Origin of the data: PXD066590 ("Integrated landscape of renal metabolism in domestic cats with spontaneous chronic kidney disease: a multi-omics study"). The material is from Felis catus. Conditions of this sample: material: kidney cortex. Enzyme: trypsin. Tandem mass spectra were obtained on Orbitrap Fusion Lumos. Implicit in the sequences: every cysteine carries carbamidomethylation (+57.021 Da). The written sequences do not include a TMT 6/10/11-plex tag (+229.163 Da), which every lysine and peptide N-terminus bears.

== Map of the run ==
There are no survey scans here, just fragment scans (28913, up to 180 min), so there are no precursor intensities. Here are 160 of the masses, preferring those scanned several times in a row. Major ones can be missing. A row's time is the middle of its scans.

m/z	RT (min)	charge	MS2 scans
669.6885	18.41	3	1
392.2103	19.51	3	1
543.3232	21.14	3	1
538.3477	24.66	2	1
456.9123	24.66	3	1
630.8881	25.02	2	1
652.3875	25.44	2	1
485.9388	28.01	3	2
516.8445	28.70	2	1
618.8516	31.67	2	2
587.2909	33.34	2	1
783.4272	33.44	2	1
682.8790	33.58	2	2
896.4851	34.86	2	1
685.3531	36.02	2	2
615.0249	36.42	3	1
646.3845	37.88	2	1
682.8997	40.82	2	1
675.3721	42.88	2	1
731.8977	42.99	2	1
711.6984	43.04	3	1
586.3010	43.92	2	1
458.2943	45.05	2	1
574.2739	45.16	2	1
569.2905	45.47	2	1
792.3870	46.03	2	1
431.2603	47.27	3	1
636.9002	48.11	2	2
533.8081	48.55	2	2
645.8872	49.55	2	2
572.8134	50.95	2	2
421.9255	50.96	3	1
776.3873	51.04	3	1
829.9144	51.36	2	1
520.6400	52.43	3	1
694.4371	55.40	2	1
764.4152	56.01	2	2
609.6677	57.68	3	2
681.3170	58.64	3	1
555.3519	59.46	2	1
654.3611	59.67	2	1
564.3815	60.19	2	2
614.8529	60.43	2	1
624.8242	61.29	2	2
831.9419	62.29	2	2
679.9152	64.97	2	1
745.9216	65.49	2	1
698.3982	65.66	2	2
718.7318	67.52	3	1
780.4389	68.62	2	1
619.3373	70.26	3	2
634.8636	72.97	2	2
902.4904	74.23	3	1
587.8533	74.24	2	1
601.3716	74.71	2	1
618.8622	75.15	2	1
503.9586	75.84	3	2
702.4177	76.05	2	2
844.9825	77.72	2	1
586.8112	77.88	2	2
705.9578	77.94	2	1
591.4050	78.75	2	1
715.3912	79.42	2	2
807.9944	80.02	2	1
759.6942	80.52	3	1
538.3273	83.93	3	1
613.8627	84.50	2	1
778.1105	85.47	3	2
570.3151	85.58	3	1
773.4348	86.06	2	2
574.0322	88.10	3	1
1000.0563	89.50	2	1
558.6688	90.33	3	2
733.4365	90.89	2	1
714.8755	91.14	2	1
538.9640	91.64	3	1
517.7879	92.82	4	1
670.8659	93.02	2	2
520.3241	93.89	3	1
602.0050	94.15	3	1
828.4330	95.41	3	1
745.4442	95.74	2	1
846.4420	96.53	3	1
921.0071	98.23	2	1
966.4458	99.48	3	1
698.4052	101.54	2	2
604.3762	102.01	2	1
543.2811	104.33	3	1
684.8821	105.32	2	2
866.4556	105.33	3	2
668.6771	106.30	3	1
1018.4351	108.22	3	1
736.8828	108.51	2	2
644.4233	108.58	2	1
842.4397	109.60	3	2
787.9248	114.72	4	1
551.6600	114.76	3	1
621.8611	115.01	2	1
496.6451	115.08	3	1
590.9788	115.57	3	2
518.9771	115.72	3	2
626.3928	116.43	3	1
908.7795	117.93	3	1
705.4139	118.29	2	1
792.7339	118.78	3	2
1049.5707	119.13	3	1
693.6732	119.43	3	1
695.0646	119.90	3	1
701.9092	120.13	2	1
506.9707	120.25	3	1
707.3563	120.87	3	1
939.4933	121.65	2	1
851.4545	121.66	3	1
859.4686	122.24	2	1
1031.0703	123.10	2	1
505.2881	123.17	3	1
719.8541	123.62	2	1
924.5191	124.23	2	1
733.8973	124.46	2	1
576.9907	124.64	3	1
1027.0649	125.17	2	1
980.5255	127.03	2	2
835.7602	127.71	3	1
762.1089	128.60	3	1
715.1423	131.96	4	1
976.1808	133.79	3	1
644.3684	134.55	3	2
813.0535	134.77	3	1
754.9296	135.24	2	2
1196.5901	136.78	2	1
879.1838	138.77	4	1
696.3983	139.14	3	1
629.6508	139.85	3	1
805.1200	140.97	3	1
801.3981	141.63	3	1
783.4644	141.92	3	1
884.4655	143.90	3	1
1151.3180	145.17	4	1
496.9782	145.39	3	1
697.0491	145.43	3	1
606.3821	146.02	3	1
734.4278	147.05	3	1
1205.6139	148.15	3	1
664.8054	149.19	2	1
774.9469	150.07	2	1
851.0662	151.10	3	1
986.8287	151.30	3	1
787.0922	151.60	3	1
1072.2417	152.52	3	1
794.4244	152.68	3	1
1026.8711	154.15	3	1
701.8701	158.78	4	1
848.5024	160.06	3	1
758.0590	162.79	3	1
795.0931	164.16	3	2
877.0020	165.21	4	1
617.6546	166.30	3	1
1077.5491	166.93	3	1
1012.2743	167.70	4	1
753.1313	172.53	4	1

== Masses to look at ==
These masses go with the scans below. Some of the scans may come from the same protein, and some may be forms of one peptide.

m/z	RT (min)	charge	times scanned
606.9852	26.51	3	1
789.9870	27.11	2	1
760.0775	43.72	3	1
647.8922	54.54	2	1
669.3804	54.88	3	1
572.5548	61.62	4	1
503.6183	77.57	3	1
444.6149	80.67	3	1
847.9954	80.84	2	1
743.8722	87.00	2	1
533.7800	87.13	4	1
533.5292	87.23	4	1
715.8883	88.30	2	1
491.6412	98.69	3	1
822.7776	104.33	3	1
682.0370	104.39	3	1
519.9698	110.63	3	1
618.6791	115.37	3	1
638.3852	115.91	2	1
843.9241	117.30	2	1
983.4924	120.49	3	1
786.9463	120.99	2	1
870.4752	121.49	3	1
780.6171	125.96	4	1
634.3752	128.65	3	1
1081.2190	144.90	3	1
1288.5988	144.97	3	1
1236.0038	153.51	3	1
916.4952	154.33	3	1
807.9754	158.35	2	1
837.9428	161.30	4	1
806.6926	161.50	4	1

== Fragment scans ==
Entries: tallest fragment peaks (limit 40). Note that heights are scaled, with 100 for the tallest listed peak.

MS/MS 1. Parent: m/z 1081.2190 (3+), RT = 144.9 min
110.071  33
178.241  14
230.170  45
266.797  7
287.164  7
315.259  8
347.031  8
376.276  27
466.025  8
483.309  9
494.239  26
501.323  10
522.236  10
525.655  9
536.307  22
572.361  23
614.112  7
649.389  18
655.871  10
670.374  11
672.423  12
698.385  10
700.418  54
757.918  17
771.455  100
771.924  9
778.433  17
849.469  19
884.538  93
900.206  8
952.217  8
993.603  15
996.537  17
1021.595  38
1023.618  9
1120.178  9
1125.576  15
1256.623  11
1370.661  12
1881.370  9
Ion assignments: 376.276 [y1 +K], 536.307 [y2 +C], 649.389 [y3 +L], 778.433 [y4 +E], 849.469 [y5 +A], 996.537 [y6 +F], 1125.576 [y7 +E], 1256.623 [y8 +M], 1370.661 [y9 +N], 501.323 [b3 +ISA], 572.361 [b4 +A], 700.418 [b5 +Q], 771.455 [b6 +A], 884.538 [b7 +I], 1021.595 [b8 +H], 698.385 [b12++], 771.924 [b13++ +F], 483.309 [b3-H2O], 315.259 [a1], 672.423 [a5], 993.603 [a8], 522.236 [internal PGYGF], 110.071 [imm. H], 230.170 [intact tag]
Call: ISAAQAIHPGYGFLSENMEFAELCK
Assignment confidence: high, 99%

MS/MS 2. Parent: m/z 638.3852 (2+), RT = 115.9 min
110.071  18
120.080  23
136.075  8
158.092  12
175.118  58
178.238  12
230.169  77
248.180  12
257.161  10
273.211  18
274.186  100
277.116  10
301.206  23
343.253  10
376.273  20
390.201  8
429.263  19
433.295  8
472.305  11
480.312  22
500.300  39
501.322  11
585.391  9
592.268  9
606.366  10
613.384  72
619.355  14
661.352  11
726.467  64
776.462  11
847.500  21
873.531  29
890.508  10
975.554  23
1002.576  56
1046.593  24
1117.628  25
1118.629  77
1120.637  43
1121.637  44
Ion assignments: 175.118 [y1 +R], 274.186 [y2 +V], 776.462 [y6], 847.500 [y7 +A], 975.554 [y8 +Q], 301.206 [b1 +A], 429.263 [b2 +Q], 500.300 [b3 +A], 613.384 [b4 +L], 726.467 [b5 +L], 873.531 [b6 +F], 1002.576 [b7 +E], 158.092 [y1-NH3], 257.161 [y2-NH3], 273.211 [a1], 472.305 [a3], 585.391 [a4], 277.116 [internal FE], 390.201 [internal LFE], 120.080 [imm. F], 230.169 [intact tag]
Call: AQALLFEVR
Assignment confidence: high, 99%

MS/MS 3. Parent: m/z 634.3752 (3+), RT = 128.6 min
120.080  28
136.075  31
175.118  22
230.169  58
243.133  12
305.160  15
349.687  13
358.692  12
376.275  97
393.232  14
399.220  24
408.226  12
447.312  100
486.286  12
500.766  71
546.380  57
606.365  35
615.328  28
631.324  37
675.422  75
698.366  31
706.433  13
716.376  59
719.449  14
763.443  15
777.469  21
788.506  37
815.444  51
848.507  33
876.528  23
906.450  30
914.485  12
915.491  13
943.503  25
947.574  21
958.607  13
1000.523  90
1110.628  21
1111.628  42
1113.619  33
Ion assignments: 376.275 [y1 +K], 447.312 [y2 +A], 546.380 [y3 +V], 675.422 [y4 +E], 788.506 [y5 +L], 958.607 [y7 +GL], 486.286 [b3 +QGA], 615.328 [b4 +E], 716.376 [b5 +T], 815.444 [b6 +V], 943.503 [b7 +Q], 1000.523 [b8 +G], 763.443 [y13-H2O++], 698.366 [b5-H2O], 243.133 [internal LE], 230.169 [intact tag]
Call: QGAETVQGLLEVAK
Assignment confidence: high, 99%

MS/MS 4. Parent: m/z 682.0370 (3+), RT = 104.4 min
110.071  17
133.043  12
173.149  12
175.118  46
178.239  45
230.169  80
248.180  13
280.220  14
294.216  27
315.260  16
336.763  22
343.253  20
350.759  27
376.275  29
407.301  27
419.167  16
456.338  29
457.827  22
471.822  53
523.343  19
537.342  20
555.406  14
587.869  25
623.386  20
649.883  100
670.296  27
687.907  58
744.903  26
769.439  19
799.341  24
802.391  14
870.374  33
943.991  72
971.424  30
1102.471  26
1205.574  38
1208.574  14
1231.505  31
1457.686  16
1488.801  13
Ion assignments: 175.118 [y1 +R], 670.296 [y5], 799.341 [y6 +E], 870.374 [y7 +A], 971.424 [y8 +T], 1102.471 [y9 +M], 1231.505 [y10 +E], 1457.686 [y12 +LI], 294.216 [b1++ +K], 350.759 [b2++ +L], 407.301 [b3++ +I], 471.822 [b4++ +E], 537.342 [b5++ +M], 587.869 [b6++ +T], 623.386 [b7++ +A], 687.907 [b8++ +E], 769.439 [b9++ +Y], 419.167 [y3-NH3], 133.043 [imm. C(cam)], 230.169 [intact tag]
Call: KLIEMTAEYACTR
Assignment confidence: high, 99%

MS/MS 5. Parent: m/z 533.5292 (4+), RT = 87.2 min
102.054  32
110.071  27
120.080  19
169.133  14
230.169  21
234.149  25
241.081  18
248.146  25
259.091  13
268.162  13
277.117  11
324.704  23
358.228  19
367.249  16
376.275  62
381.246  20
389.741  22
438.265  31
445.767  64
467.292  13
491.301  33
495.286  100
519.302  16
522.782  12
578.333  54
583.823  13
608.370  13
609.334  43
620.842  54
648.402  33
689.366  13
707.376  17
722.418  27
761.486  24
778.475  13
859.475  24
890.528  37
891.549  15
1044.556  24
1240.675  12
Ion assignments: 376.275 [y1 +K], 491.301 [y2 +D], 578.333 [y3 +S], 707.376 [y4 +E], 438.265 [b2 +HA], 268.162 [b3++ +P], 648.402 [b4 +L], 324.704 [b4++], 761.486 [b5 +I], 381.246 [b5++], 890.528 [b6 +E], 445.767 [b6++], 519.302 [b7++ +F], 583.823 [b8++ +E], 689.366 [y4-H2O], 241.081 [internal EE-H2O], 259.091 [internal EE], 277.117 [internal EF], 102.054 [imm. E], 110.071 [imm. H], 120.080 [imm. F], 230.169 [intact tag]
Call: HAPLIEFEEEESDK
Assignment confidence: high, 99%

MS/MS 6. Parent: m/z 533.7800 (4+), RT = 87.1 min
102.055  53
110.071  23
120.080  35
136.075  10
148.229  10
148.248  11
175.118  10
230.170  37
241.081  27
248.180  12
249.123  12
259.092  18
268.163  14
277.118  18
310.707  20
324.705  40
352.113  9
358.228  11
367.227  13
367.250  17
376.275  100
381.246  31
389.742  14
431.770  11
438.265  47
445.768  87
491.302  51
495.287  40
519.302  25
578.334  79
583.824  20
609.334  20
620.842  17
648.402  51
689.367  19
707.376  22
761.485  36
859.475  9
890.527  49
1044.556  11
Ion assignments: 376.275 [y1 +K], 491.302 [y2 +D], 578.334 [y3 +S], 707.376 [y4 +E], 367.227 [b1 +H], 438.265 [b2 +A], 268.163 [b3++ +P], 648.402 [b4 +L], 324.705 [b4++], 761.485 [b5 +I], 381.246 [b5++], 890.527 [b6 +E], 445.768 [b6++], 519.302 [b7++ +F], 583.824 [b8++ +E], 689.367 [y4-H2O], 241.081 [internal EE-H2O], 249.123 [internal EF-CO], 259.092 [internal EE], 277.118 [internal EF], 102.055 [imm. E], 110.071 [imm. H], 120.080 [imm. F], 230.170 [intact tag]
Call: HAPLIEFEEEESDK picked at isotope +1
Assignment confidence: high, 99%

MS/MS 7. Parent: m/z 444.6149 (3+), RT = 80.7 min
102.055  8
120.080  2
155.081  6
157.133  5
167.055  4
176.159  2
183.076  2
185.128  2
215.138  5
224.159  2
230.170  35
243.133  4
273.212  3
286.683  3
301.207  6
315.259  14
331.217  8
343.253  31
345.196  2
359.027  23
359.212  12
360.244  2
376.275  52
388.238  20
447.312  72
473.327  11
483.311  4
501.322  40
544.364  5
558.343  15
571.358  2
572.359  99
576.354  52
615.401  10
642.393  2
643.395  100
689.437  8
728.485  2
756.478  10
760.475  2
Ion assignments: 376.275 [y1 +K], 447.312 [y2 +A], 224.159 [y2++], 576.354 [y3 +E], 689.437 [y4 +L], 760.475 [y5 +A], 301.207 [b1 +A], 388.238 [b2 +S], 501.322 [b3 +I], 572.359 [b4 +A], 643.395 [b5 +A], 756.478 [b6 +L], 558.343 [y3-H2O], 483.311 [b3-H2O], 273.212 [a1], 360.244 [a2], 473.327 [a3], 544.364 [a4], 615.401 [a5], 728.485 [a6], 157.133 [internal IA-CO], 185.128 [internal IA], 215.138 [internal LE-CO], 243.133 [internal LE], 102.055 [imm. E], 230.170 [intact tag]
Call: ASIAALEAK
Assignment confidence: high, 99%

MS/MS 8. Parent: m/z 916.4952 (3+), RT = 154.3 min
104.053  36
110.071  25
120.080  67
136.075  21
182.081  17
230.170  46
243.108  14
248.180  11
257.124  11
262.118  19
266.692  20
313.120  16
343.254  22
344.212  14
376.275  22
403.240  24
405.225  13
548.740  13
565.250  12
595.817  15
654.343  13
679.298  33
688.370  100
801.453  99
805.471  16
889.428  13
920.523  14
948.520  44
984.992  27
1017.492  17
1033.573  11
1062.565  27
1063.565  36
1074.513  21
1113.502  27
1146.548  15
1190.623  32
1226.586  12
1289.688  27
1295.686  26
Ion assignments: 376.275 [y1 +K], 266.692 [y2++ +R], 805.471 [y5 +SAD], 403.240 [y5++], 1033.573 [y7 +ID], 344.212 [b1 +N], 654.343 [b3 +YF], 1113.502 [b7], 1226.586 [b8 +I], 120.080 [imm. F], 136.075 [imm. Y], 230.170 [intact tag]
Call: NYFENTDILIYVIDSADRK
Assignment confidence: fairly high, 90%

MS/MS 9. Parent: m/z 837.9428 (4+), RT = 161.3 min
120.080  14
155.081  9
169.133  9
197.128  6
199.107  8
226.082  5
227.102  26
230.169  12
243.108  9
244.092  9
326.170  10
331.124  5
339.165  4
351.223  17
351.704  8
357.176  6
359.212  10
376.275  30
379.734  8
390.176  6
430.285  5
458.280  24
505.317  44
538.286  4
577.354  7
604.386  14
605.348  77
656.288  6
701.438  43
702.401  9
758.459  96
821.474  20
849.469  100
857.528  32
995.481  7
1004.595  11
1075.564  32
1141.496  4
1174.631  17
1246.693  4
Ion assignments: 376.275 [y1 +K], 505.317 [y2 +E], 604.386 [y3 +V], 701.438 [y4 +P], 351.223 [y4++], 758.459 [y5 +G], 379.734 [y5++], 857.528 [y6 +V], 1004.595 [y7 +F], 1246.693 [y9 +NQ], 359.212 [b1 +E], 458.280 [b2 +V], 605.348 [b3 +F], 702.401 [b4 +P], 849.469 [b5 +F], 1075.564 [b7 +PE], 1174.631 [b8 +V], 430.285 [a2], 577.354 [a3], 821.474 [a5], 155.081 [internal GP], 169.133 [internal PV-CO], 197.128 [internal PV], 199.107 [internal PE-CO], 227.102 [internal PE], 243.108 [internal NQ], 244.092 [internal QD], 326.170 [internal PEV], 331.124 [internal SQD], 339.165 [internal ELN-H2O], 357.176 [internal ELN], 390.176 [internal NQF], 656.288 [internal PEVSQD], 120.080 [imm. F], 230.169 [intact tag]
Call: EVFPFPEVSQDELNEINQFVGPVEK
Assignment confidence: high, 99%

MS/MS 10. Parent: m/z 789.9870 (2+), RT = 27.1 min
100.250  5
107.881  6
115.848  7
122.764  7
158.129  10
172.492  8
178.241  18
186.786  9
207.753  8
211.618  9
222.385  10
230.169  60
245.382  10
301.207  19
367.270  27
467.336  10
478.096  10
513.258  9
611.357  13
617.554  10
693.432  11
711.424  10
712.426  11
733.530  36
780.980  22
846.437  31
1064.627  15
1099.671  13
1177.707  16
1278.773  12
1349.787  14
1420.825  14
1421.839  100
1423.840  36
Ion assignments: 733.530 [y2 +KK], 1064.627 [y5 +SED], 1177.707 [y6 +L], 1278.773 [y7 +T], 301.207 [b1 +A], 846.437 [b6], 780.980 [parent-H2O++], 230.169 [intact tag]
Call: ATLSEDKK
Assignment confidence: high, 98%

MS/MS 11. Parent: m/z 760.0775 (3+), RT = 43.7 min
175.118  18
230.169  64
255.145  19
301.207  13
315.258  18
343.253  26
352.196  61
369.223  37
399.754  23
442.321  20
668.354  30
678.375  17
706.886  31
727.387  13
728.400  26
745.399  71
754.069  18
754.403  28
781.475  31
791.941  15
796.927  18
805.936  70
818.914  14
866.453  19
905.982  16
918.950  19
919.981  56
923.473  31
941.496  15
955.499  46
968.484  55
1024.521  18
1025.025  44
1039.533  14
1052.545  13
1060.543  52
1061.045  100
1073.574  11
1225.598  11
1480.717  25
Ion assignments: 175.118 [y1 +R], 369.223 [y3 +PP], 668.354 [y6 +PMA], 866.453 [y8 +PT], 923.473 [y9 +G], 1024.521 [y10 +T], 1225.598 [y12 +NS], 1480.717 [y15 +PGT], 818.914 [y16++ +R], 918.950 [y18++ +AE], 968.484 [y19++ +V], 343.253 [b1 +I], 442.321 [b2 +V], 399.754 [b5++ +AER], 678.375 [b11++], 706.886 [b12++ +G], 805.936 [b14++ +PT], 919.981 [b16++ +PM], 955.499 [b17++ +A], 1052.545 [b19++ +PP], 255.145 [y2-NH3], 352.196 [y3-NH3], 781.475 [b5-NH3], 796.927 [b14-H2O++], 315.258 [a1], 754.069 [parent-H2O+++], 754.403 [parent-NH3+++], 230.169 [intact tag]
Call: IVAERPGTNSTGPTPMAPPR
Assignment confidence: high, 99%

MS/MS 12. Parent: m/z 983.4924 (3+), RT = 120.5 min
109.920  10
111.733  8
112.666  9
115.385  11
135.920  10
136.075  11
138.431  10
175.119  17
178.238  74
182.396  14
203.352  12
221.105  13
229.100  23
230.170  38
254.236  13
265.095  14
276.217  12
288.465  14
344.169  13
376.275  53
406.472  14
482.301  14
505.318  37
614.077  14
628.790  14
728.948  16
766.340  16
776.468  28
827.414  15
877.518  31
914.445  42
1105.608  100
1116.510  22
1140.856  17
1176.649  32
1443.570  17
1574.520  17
Ion assignments: 376.275 [y1 +K], 505.318 [y2 +E], 776.468 [y5 +GTI], 877.518 [y6 +T], 1105.608 [y8 +PM], 1176.649 [y9 +A], 827.414 [b5], 914.445 [b6 +S], 1116.510 [b8 +SD], 229.100 [internal PM], 136.075 [imm. Y], 230.170 [intact tag]
Call: YLSSM(ox)SSDGTQEGAIAPMTGTIEK
Assignment confidence: fairly high, 90%

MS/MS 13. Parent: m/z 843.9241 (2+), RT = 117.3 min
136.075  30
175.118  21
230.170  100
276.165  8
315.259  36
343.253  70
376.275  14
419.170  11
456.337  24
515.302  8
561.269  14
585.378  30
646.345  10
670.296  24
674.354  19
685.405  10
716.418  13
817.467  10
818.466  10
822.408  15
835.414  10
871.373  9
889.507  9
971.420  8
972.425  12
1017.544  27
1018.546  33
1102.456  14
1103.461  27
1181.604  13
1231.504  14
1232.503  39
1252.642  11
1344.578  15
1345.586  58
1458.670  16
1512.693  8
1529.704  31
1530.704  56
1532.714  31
Against scan 4, the neutral mass is about 357.26 Da lighter. The peaks in common include that scan's y1, y5, y8, y9 and y10.
Ion assignments: 175.118 [y1 +R], 276.165 [y2 +T], 670.296 [y5 +YAC], 971.420 [y8 +TAE], 1102.456 [y9 +M], 1231.504 [y10 +E], 1344.578 [y11 +I], 343.253 [b1 +L], 456.337 [b2 +I], 585.378 [b3 +E], 716.418 [b4 +M], 817.467 [b5 +T], 1017.544 [b7 +AE], 419.170 [y3-NH3], 315.259 [a1], 136.075 [imm. Y], 230.170 [intact tag], 818.466 [b5 isotope], 1018.546 [b7 isotope]
Call: LIEMTAEYACTR
Assignment confidence: high, 99%

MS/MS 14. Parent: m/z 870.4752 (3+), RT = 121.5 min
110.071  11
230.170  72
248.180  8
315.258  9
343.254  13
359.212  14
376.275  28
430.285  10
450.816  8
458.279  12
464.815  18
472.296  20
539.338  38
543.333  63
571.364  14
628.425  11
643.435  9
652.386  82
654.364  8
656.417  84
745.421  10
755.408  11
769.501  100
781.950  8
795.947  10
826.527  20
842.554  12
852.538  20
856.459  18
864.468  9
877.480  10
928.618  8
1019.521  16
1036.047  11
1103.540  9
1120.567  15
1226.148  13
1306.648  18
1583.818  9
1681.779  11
Ion assignments: 376.275 [y1 +K], 539.338 [y2 +Y], 654.364 [y3 +D], 755.408 [y4 +T], 856.459 [y5 +T], 1019.521 [y6 +Y], 1120.567 [y7 +T], 1306.648 [y8 +W], 1681.779 [y11 +PYD], 359.212 [b1 +E], 458.279 [b2 +V], 571.364 [b3 +I], 928.618 [b4 +K], 464.815 [b4++], 652.386 [b7++ +PYD], 745.421 [b8++ +W], 795.947 [b9++ +T], 877.480 [b10++ +Y], 1036.047 [b13++ +TTD], 1103.540 [y7-NH3], 430.285 [a2], 864.468 [parent-H2O+++], 230.170 [intact tag]
Call: EVIKPYDWTYTTDYK
Assignment confidence: high, 99%

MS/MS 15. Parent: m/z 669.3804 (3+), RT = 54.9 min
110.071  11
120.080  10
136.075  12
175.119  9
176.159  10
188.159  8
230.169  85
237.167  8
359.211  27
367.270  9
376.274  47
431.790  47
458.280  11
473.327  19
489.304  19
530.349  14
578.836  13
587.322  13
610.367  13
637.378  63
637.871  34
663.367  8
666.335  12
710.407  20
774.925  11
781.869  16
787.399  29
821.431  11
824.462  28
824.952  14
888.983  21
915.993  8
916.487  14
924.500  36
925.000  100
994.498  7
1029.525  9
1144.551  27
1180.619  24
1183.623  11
Ion assignments: 376.274 [y1 +K], 367.270 [y2++ +K], 431.790 [y3++ +E], 489.304 [y4++ +D], 610.367 [y6++ +LE], 710.407 [y8++ +AE], 774.925 [y9++ +E], 824.462 [y10++ +V], 359.211 [b1 +E], 458.280 [b2 +V], 587.322 [b3 +E], 787.399 [b5 +AE], 1029.525 [b7 +LE], 1144.551 [b8 +D], 230.169 [intact tag]
Call: EVEAELEDEKK
Assignment confidence: high, 99%

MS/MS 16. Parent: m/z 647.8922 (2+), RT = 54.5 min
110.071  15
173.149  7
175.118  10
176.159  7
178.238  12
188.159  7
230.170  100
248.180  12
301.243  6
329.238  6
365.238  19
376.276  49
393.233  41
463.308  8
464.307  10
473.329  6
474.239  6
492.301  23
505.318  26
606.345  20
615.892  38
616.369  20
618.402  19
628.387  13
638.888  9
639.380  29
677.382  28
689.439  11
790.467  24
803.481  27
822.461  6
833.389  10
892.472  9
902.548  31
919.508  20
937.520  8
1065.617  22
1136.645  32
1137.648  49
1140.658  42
Ion assignments: 376.276 [y1 +K], 505.318 [y2 +E], 618.402 [y3 +I], 689.439 [y4 +A], 803.481 [y5 +N], 902.548 [y6 +V], 393.233 [b1 +Y], 492.301 [b2 +V], 606.345 [b3 +N], 677.382 [b4 +A], 790.467 [b5 +I], 919.508 [b6 +E], 365.238 [a1], 464.307 [a2], 638.888 [parent-H2O++], 639.380 [parent-NH3++], 230.170 [intact tag]
Call: YVNAIEK
Assignment confidence: high, 99%

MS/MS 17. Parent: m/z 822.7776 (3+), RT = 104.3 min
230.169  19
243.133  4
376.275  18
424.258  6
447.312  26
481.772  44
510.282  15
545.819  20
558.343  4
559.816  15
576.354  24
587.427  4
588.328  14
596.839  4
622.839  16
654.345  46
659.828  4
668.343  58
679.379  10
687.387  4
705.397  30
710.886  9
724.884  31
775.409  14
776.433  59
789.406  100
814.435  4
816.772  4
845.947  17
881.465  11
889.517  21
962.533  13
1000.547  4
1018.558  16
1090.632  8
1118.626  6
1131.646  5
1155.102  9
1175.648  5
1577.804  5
Ion assignments: 376.275 [y1 +K], 447.312 [y2 +A], 576.354 [y3 +E], 705.397 [y4 +E], 776.433 [y5 +A], 889.517 [y6 +I], 1018.558 [y7 +E], 1131.646 [y8 +L], 587.427 [b1 +K], 424.258 [b3++ +ME], 962.533 [b4 +D], 481.772 [b4++], 510.282 [b5++ +G], 1118.626 [b6 +V], 559.816 [b6++], 1175.648 [b7 +G], 588.328 [b7++], 668.343 [b8++ +C], 724.884 [b9++ +L], 1577.804 [b10 +E], 789.406 [b10++], 845.947 [b11++ +I], 881.465 [b12++ +A], 558.343 [y3-H2O], 687.387 [y4-H2O], 1000.547 [y7-H2O], 659.828 [b8-NH3++], 1090.632 [a6], 816.772 [parent-H2O+++], 243.133 [internal LE], 230.169 [intact tag]
Call: KMEDGVGCLEIAEEAK
Assignment confidence: high, 99%

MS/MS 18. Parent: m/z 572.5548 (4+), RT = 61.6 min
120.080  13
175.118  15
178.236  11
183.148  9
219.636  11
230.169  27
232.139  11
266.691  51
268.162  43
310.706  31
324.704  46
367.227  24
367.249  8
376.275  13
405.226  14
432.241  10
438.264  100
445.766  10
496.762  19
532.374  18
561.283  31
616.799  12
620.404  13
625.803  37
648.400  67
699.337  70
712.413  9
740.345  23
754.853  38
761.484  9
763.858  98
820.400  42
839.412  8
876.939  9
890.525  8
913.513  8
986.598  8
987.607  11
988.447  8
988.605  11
Compared with scan 5, this peptide measures about 156.10 Da heavier. The peaks in common include scan 5's b2, b3++, b4, b4++, b5, b6 and b6++. Moved by the same mass: scan 5's y1 to 532.374 (y2 here).
Ion assignments: 175.118 [y1 +R], 532.374 [y2 +K], 266.691 [y2++], 432.241 [y5++ +ESD], 496.762 [y6++ +E], 561.283 [y7++ +E], 625.803 [y8++ +E], 699.337 [y9++ +F], 763.858 [y10++ +E], 820.400 [y11++ +I], 876.939 [y12++ +L], 367.227 [b1 +H], 438.264 [b2 +A], 219.636 [b2++], 268.162 [b3++ +P], 648.400 [b4 +L], 324.704 [b4++], 761.484 [b5 +I], 890.525 [b6 +E], 445.766 [b6++], 616.799 [y8-H2O++], 754.853 [y10-H2O++], 620.404 [a4], 120.080 [imm. F], 230.169 [intact tag]
Call: HAPLIEFEEEESDKR
Assignment confidence: high, 99%

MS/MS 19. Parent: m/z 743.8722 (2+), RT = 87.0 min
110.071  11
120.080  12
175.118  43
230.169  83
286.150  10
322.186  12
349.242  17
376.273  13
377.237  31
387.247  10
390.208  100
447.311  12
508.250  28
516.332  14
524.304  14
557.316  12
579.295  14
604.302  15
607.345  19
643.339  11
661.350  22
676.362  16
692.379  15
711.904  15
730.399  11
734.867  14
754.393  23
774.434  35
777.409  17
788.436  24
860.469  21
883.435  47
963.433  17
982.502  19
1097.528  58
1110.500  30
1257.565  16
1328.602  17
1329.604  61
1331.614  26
Ion assignments: 175.118 [y1 +R], 390.208 [y3 +SQ], 604.302 [y5 +VD], 963.433 [y8 +TEE], 1110.500 [y9 +F], 377.237 [b1 +F], 524.304 [b2 +F], 754.393 [b4 +TE], 883.435 [b5 +E], 982.502 [b6 +V], 1097.528 [b7 +D], 286.150 [y2-NH3], 607.345 [b3-H2O], 349.242 [a1], 734.867 [parent-H2O++], 120.080 [imm. F], 230.169 [intact tag]
Call: FFTEEVDSQR
Assignment confidence: high, 99%

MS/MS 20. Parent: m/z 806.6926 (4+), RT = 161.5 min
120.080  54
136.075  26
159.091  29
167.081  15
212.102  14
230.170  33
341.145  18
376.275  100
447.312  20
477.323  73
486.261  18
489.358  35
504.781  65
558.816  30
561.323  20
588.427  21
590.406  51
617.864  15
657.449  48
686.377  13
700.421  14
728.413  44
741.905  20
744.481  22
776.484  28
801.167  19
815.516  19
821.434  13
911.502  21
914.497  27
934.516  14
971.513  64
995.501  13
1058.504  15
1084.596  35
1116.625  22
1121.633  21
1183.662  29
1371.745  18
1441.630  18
Ion assignments: 376.275 [y1 +K], 477.323 [y2 +T], 590.406 [y3 +L], 776.484 [y4 +W], 1116.625 [y7 +PNE], 558.816 [y7++], 1371.745 [y10 +PSA], 686.377 [y10++], 728.413 [b6], 914.497 [b7 +W], 971.513 [b8 +G], 1084.596 [b9 +L], 1183.662 [b10 +V], 700.421 [a6], 212.102 [internal PN], 341.145 [internal PNE], 159.091 [imm. W], 230.170 [intact tag]
Call: VGDGGLWGLVNNAGISIPSAPNEWLTK
Assignment confidence: fairly high, 90%

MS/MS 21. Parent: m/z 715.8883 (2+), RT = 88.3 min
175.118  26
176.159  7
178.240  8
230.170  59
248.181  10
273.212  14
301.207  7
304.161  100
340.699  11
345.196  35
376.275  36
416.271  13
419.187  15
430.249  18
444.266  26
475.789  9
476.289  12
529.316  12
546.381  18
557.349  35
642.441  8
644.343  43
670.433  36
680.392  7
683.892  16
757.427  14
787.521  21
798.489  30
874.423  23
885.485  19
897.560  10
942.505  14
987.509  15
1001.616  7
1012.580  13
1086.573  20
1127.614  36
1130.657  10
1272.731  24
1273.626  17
Ion assignments: 175.118 [y1 +R], 304.161 [y2 +E], 419.187 [y3 +D], 874.423 [y7], 987.509 [y8 +L], 1086.573 [y9 +V], 345.196 [b1 +D], 444.266 [b2 +V], 557.349 [b3 +L], 670.433 [b4 +L], 798.489 [b5 +Q], 897.560 [b6 +V], 1012.580 [b7 +D], 1127.614 [b8 +D], 416.271 [a2], 642.441 [a4], 230.170 [intact tag]
Call: DVLLQVDDER
Assignment confidence: high, 99%
Probable second peptide in the scan: AEVDLQGIK [z=2] - 376.275 [y1], 430.249 [b2], 529.316 [b3], 546.381 [y3], 644.343 [b4], 757.427 [b5], 787.521 [y5], 885.485 [b6], 942.505 [b7], 1001.616 [y7], 1130.657 [y8]

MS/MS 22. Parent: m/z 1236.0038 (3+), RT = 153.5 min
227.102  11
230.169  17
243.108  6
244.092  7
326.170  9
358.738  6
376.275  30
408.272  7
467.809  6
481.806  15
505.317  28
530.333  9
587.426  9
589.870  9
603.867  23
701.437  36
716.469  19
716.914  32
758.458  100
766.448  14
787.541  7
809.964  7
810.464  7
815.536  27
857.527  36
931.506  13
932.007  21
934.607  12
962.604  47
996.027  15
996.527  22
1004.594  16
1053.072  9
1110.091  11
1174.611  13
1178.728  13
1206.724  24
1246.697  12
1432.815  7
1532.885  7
Against scan 9, the neutral mass is about 357.25 Da heavier. The peaks in common include that scan's y1, y2, y4, y5, y6, y7 and y9. Shifted by that mass: scan 9's b1 to 716.469 (b2 here), b2 to 815.536 (b3 here), b3 to 962.604 (b4 here), b5 to 1206.724 (b6 here), b7 to 1432.815 (b8 here).
Ion assignments: 376.275 [y1 +K], 505.317 [y2 +E], 701.437 [y4 +PV], 758.458 [y5 +G], 857.527 [y6 +V], 1004.594 [y7 +F], 1246.697 [y9 +NQ], 587.426 [b1 +K], 716.469 [b2 +E], 358.738 [b2++], 815.536 [b3 +V], 408.272 [b3++], 962.604 [b4 +F], 481.806 [b4++], 530.333 [b5++ +P], 1206.724 [b6 +F], 603.867 [b6++], 1432.815 [b8 +PE], 716.914 [b8++], 766.448 [b9++ +V], 809.964 [b10++ +S], 931.506 [b12++ +QD], 996.027 [b13++ +E], 787.541 [a3], 934.607 [a4], 1178.728 [a6], 227.102 [internal PE], 243.108 [internal NQ], 244.092 [internal QD], 326.170 [internal PEV], 230.169 [intact tag], 810.464 [b10++ isotope], 932.007 [b12++ isotope], 996.527 [b13++ isotope]
Call: KEVFPFPEVSQDELNEINQFVGPVEK
Assignment confidence: high, 99%

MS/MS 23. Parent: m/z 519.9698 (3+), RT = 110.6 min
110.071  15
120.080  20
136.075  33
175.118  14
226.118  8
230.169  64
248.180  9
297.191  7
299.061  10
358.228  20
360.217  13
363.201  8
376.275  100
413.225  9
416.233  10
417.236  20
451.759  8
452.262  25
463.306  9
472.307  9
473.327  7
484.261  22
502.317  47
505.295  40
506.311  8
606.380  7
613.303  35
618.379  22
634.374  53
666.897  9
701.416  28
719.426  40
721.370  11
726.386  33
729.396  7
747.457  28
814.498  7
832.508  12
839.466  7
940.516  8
Ion assignments: 175.118 [y1 +R], 413.225 [y3 +TH], 484.261 [y4 +A], 613.303 [y5 +E], 726.386 [y6 +L], 839.466 [y7 +I], 940.516 [y8 +T], 358.228 [b1 +Q], 505.295 [b2 +F], 618.379 [b3 +I], 719.426 [b4 +T], 832.508 [b5 +I], 701.416 [b4-H2O], 814.498 [b5-H2O], 110.071 [imm. H], 120.080 [imm. F], 230.169 [intact tag]
Call: QFITILEATHR
Assignment confidence: high, 99%

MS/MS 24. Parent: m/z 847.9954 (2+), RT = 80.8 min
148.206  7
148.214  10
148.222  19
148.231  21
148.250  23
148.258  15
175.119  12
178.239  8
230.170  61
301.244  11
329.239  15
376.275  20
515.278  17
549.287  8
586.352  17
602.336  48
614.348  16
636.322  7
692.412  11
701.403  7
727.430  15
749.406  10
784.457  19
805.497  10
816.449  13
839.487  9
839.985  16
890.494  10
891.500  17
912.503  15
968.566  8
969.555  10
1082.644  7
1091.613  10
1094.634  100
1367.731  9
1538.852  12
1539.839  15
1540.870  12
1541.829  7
Ion assignments: 376.275 [y1 +K], 692.412 [y4 +STQ], 805.497 [y5 +I], 968.566 [y6 +Y], 515.278 [b3 +GNN], 614.348 [b4 +V], 727.430 [b5 +L], 890.494 [b6 +Y], 586.352 [a4], 839.487 [parent-NH3++], 230.170 [intact tag], 839.985 [parent-NH3++ isotope]
Call: GNNVLYISTQK
Assignment confidence: high, 99%

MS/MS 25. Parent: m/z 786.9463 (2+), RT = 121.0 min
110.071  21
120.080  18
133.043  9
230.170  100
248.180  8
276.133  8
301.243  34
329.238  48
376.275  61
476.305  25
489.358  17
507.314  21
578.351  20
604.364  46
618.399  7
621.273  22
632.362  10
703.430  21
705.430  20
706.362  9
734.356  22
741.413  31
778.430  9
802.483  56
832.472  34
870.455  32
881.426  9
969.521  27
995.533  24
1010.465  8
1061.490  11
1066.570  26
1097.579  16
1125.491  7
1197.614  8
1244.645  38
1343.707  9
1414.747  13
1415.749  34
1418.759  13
Ion assignments: 376.275 [y1 +K], 507.314 [y2 +M], 578.351 [y3 +A], 741.413 [y4 +Y], 870.455 [y5 +E], 969.521 [y6 +V], 1097.579 [y7 +Q], 1244.645 [y8 +F], 329.238 [b1 +V], 476.305 [b2 +F], 604.364 [b3 +Q], 703.430 [b4 +V], 832.472 [b5 +E], 995.533 [b6 +Y], 1066.570 [b7 +A], 1197.614 [b8 +M], 301.243 [a1], 778.430 [parent-NH3++], 276.133 [internal FQ], 120.080 [imm. F], 230.170 [intact tag]
Call: VFQVEYAMK
Assignment confidence: high, 99%
Probable second peptide in the scan: DEM(ox)IFEDCGNVPSEIK [z=3] - 489.358 [y2], 618.399 [y3], 621.273 [b3], 705.430 [y4], 734.356 [b4], 802.483 [y5], 881.426 [b5], 1010.465 [b6], 1125.491 [b7]

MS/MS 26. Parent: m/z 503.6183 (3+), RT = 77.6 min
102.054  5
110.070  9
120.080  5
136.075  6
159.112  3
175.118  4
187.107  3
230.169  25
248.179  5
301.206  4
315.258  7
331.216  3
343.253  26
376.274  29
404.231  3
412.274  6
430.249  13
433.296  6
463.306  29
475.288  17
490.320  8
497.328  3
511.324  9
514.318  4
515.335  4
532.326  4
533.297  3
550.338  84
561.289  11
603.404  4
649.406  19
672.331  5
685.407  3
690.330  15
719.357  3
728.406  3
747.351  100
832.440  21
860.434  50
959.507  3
Ion assignments: 376.274 [y1 +K], 463.306 [y2 +S], 550.338 [y3 +S], 649.406 [y4 +V], 301.206 [b1 +A], 430.249 [b2 +E], 561.289 [b3 +M], 690.330 [b4 +E], 747.351 [b5 +G], 860.434 [b6 +L], 959.507 [b7 +V], 532.326 [y3-H2O], 533.297 [a3], 719.357 [a5], 832.440 [a6], 159.112 [internal VS-CO], 187.107 [internal VS], 102.054 [imm. E], 230.169 [intact tag]
Call: AEMEGLVSSK
Assignment confidence: high, 99%

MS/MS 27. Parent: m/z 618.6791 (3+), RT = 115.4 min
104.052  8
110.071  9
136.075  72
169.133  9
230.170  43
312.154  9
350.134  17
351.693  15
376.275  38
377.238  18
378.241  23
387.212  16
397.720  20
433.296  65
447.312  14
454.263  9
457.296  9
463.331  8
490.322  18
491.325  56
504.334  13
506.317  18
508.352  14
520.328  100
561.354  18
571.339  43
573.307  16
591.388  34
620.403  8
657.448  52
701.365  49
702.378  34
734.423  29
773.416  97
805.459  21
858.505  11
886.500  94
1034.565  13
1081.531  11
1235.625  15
Ion assignments: 376.275 [y1 +K], 433.296 [y2 +G], 520.328 [y3 +S], 734.423 [y5 +DV], 805.459 [y6 +A], 457.296 [b2 +VQ], 571.339 [b3 +N], 702.378 [b4 +M], 773.416 [b5 +A], 886.500 [b6 +L], 1235.625 [b9 +YAD], 858.505 [a6], 350.134 [internal YAD], 104.052 [imm. M], 136.075 [imm. Y], 230.170 [intact tag]
Call: VQNMALYADVSGK
Assignment confidence: high, 99%

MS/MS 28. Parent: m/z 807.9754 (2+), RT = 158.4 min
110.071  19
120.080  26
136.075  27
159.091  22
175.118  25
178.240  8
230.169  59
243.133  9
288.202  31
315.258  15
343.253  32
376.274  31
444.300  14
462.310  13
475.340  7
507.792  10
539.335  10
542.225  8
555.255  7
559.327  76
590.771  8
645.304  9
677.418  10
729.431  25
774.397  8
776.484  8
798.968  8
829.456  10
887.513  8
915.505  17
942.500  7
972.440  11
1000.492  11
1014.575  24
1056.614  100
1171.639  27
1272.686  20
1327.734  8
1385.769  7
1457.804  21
Ion assignments: 175.118 [y1 +R], 288.202 [y2 +L], 1056.614 [y9], 1171.639 [y10 +N(deam)], 1272.686 [y11 +T], 343.253 [b1 +L], 444.300 [b2 +T], 559.327 [b3 +N(deam)], 729.431 [b5 +GI], 915.505 [b6 +W], 1014.575 [b7 +V], 1327.734 [b10 +LAE], 315.258 [a1], 887.513 [a6], 798.968 [parent-H2O++], 243.133 [internal EL], 159.091 [imm. W], 230.169 [intact tag]
Call: LTN(deam)GIWVLAELR
Assignment confidence: high, 99%

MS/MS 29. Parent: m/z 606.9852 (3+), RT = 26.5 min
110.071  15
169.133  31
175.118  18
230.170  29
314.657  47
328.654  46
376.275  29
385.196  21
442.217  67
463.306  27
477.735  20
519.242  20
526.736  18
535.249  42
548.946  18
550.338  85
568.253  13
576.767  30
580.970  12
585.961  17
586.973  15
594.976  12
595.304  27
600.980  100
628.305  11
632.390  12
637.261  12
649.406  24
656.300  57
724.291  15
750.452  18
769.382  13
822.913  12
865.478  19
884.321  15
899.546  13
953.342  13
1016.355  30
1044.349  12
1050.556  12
Ion assignments: 376.275 [y1 +K], 463.306 [y2 +S], 550.338 [y3 +S], 649.406 [y4 +V], 750.452 [y5 +T], 865.478 [y6 +D], 1050.556 [y8 +NA], 519.242 [b2 +EC], 656.300 [b3 +H], 328.654 [b3++], 769.382 [b4 +L], 385.196 [b4++], 442.217 [b5++ +N], 477.735 [b6++ +A], 535.249 [b7++ +D], 526.736 [b7-NH3++], 576.767 [b8-H2O++], 628.305 [a3], 600.980 [parent-H2O+++], 110.071 [imm. H], 230.170 [intact tag]
Call: ECHLNADTVSSK
Assignment confidence: high, 99%

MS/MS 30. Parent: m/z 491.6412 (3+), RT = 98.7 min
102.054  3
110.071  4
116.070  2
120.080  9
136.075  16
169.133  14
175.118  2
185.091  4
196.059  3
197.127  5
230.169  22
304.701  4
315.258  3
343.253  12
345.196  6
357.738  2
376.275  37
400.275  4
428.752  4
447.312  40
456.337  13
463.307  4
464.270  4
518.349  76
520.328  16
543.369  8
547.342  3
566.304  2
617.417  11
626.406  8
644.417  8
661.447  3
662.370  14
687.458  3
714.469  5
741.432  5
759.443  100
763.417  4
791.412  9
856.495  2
Ion assignments: 376.275 [y1 +K], 447.312 [y2 +A], 518.349 [y3 +A], 617.417 [y4 +V], 714.469 [y5 +P], 357.738 [y5++], 343.253 [b1 +L], 456.337 [b2 +L], 543.369 [b3 +S], 644.417 [b4 +T], 759.443 [b5 +D], 856.495 [b6 +P], 626.406 [b4-H2O], 741.432 [b5-H2O], 315.258 [a1], 169.133 [internal PV-CO], 197.127 [internal PV], 230.169 [intact tag]
Call: LLSTDPVAAK
Assignment confidence: high, 99%

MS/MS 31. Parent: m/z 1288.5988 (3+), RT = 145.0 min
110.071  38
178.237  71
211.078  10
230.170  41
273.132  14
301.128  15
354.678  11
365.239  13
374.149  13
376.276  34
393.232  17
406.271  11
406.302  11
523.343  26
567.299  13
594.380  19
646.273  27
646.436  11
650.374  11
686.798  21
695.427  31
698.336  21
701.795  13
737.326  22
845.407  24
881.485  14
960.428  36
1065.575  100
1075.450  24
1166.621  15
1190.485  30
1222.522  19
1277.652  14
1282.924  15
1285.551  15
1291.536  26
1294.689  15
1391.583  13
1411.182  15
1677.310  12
Ion assignments: 376.276 [y1 +K], 523.343 [y2 +F], 594.380 [y3 +A], 695.427 [y4 +T], 881.485 [y6 +GE], 1065.575 [y8 +PS], 1166.621 [y9 +T], 1294.689 [y10 +Q], 393.232 [b1 +Y], 567.299 [b3 +SS], 698.336 [b4 +M], 845.407 [b5 +F], 960.428 [b6 +D], 1075.450 [b7 +D], 1190.485 [b8 +D], 1291.536 [b9 +T], 1285.551 [b19++], 1277.652 [y10-NH3], 1391.583 [b21-NH3++], 365.239 [a1], 1282.924 [parent-NH3+++], 273.132 [internal YH-CO], 301.128 [internal YH], 374.149 [internal CNV], 110.071 [imm. H], 230.170 [intact tag]
Call: YSSMFDDDTVTEYIYHCNVQTPSGETAFK
Assignment confidence: high, 99%

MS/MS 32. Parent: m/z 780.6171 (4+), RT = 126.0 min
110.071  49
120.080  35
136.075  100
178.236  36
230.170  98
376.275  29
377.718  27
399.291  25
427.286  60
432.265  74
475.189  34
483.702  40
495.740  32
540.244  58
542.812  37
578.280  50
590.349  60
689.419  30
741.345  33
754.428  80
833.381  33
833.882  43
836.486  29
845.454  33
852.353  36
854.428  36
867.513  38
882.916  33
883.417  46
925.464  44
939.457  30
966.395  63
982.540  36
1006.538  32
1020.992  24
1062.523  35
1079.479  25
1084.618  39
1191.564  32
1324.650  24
Ion assignments: 741.345 [y6], 854.428 [y7 +L], 925.464 [y8 +A], 1062.523 [y9 +H], 1191.564 [y10 +E], 833.381 [y14++], 882.916 [y15++ +V], 939.457 [y16++ +L], 1020.992 [y17++ +Y], 578.280 [b3 +STC], 852.353 [b5 +CN], 966.395 [b6 +N], 1079.479 [b7 +L], 110.071 [imm. H], 136.075 [imm. Y], 230.170 [intact tag], 833.882 [y14++ isotope], 883.417 [y15++ isotope]
Call: STCCNNLYLVTNCVEHALTACHPR
Assignment confidence: high, 99%

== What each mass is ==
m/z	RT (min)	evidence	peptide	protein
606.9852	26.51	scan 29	ECHLNADTVSSK	AP2B1
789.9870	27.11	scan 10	ATLSEDKK	ACAD9
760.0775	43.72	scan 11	IVAERPGTNSTGPTPMAPPR	TRIM28
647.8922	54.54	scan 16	YVNAIEK	GLUD1
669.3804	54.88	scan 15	EVEAELEDEKK	MYH9
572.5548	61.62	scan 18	HAPLIEFEEEESDKR	MCCC1
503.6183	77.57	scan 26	AEMEGLVSSK	MYH11
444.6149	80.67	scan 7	ASIAALEAK	MYH9
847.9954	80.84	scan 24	GNNVLYISTQK	LSM6
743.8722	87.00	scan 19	FFTEEVDSQR	ACAD9
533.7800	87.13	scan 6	HAPLIEFEEEESDK picked at isotope +1	MCCC1
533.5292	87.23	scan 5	HAPLIEFEEEESDK	MCCC1
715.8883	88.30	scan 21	DVLLQVDDER	MYH9
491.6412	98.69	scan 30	LLSTDPVAAK	a variant or close relative of AP2B1
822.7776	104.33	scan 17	KMEDGVGCLEIAEEAK	MYH9
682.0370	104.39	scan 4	KLIEMTAEYACTR	ACAD9
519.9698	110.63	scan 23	QFITILEATHR	ABHD16A
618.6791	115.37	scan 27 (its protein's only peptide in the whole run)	VQNMALYADVSGK	SSR4 (rests on one peptide)
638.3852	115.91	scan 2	AQALLFEVR	ENTPD5
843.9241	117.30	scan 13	LIEMTAEYACTR	ACAD9
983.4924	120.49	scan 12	YLSSM(ox)SSDGTQEGAIAPMTGTIEK	MCCC1
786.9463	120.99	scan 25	VFQVEYAMK	PSMA3
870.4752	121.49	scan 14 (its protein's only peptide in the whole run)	EVIKPYDWTYTTDYK	TIPRL (rests on one peptide)
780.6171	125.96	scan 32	STCCNNLYLVTNCVEHALTACHPR	RDH16
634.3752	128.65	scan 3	QGAETVQGLLEVAK	ENTPD5
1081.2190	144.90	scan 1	ISAAQAIHPGYGFLSENMEFAELCK	MCCC1
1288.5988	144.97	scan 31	YSSMFDDDTVTEYIYHCNVQTPSGETAFK	ABHD5
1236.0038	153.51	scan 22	KEVFPFPEVSQDELNEINQFVGPVEK	ACAD9
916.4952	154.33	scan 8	NYFENTDILIYVIDSADRK	ARL3
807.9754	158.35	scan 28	LTN(deam)GIWVLAELR	a variant or close relative of AP2B1
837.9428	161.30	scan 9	EVFPFPEVSQDELNEINQFVGPVEK	ACAD9
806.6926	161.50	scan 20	VGDGGLWGLVNNAGISIPSAPNEWLTK	RDH16

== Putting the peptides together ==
- Scans 1, 5, 6, 12 and 18: 4 peptides of Methylcrotonoyl-CoA carboxylase 1 (MCCC1, A0ABI7YYC7). These scans cover residues 119-143, 636-659 and 708-722 of its 725 residues.
- Scans 2 and 3: 2 peptides of nucleoside diphosphate phosphatase (ENTPD5, A0ABI8A8Q8). These scans cover residues 99-112 and 141-149 of its 428 residues.
- Scans 4, 9, 10, 13, 19 and 22: 6 peptides of Acyl-CoA dehydrogenase family member 9 (ACAD9, A0ABI7WV79). These scans cover residues 51-86, 196-203 and 317-329 of its 621 residues.
- Scans 7, 15, 17 and 21: 4 peptides of Myosin-9 (MYH9, A0ABI7YXZ1). These scans cover residues 1393-1408, 1614-1624, 1828-1836 and 1867-1876 of its 1981 residues.
- Scans 20 and 32: 2 peptides of Retinol dehydrogenase 16 (RDH16, A0ABI7Y505). These scans cover residues 175-201 and 329-352 of its 391 residues.
- Scans 28, 29 and 30: 3 peptides of AP complex subunit beta (AP2B1, A0ABI7YT77) or of its close relatives.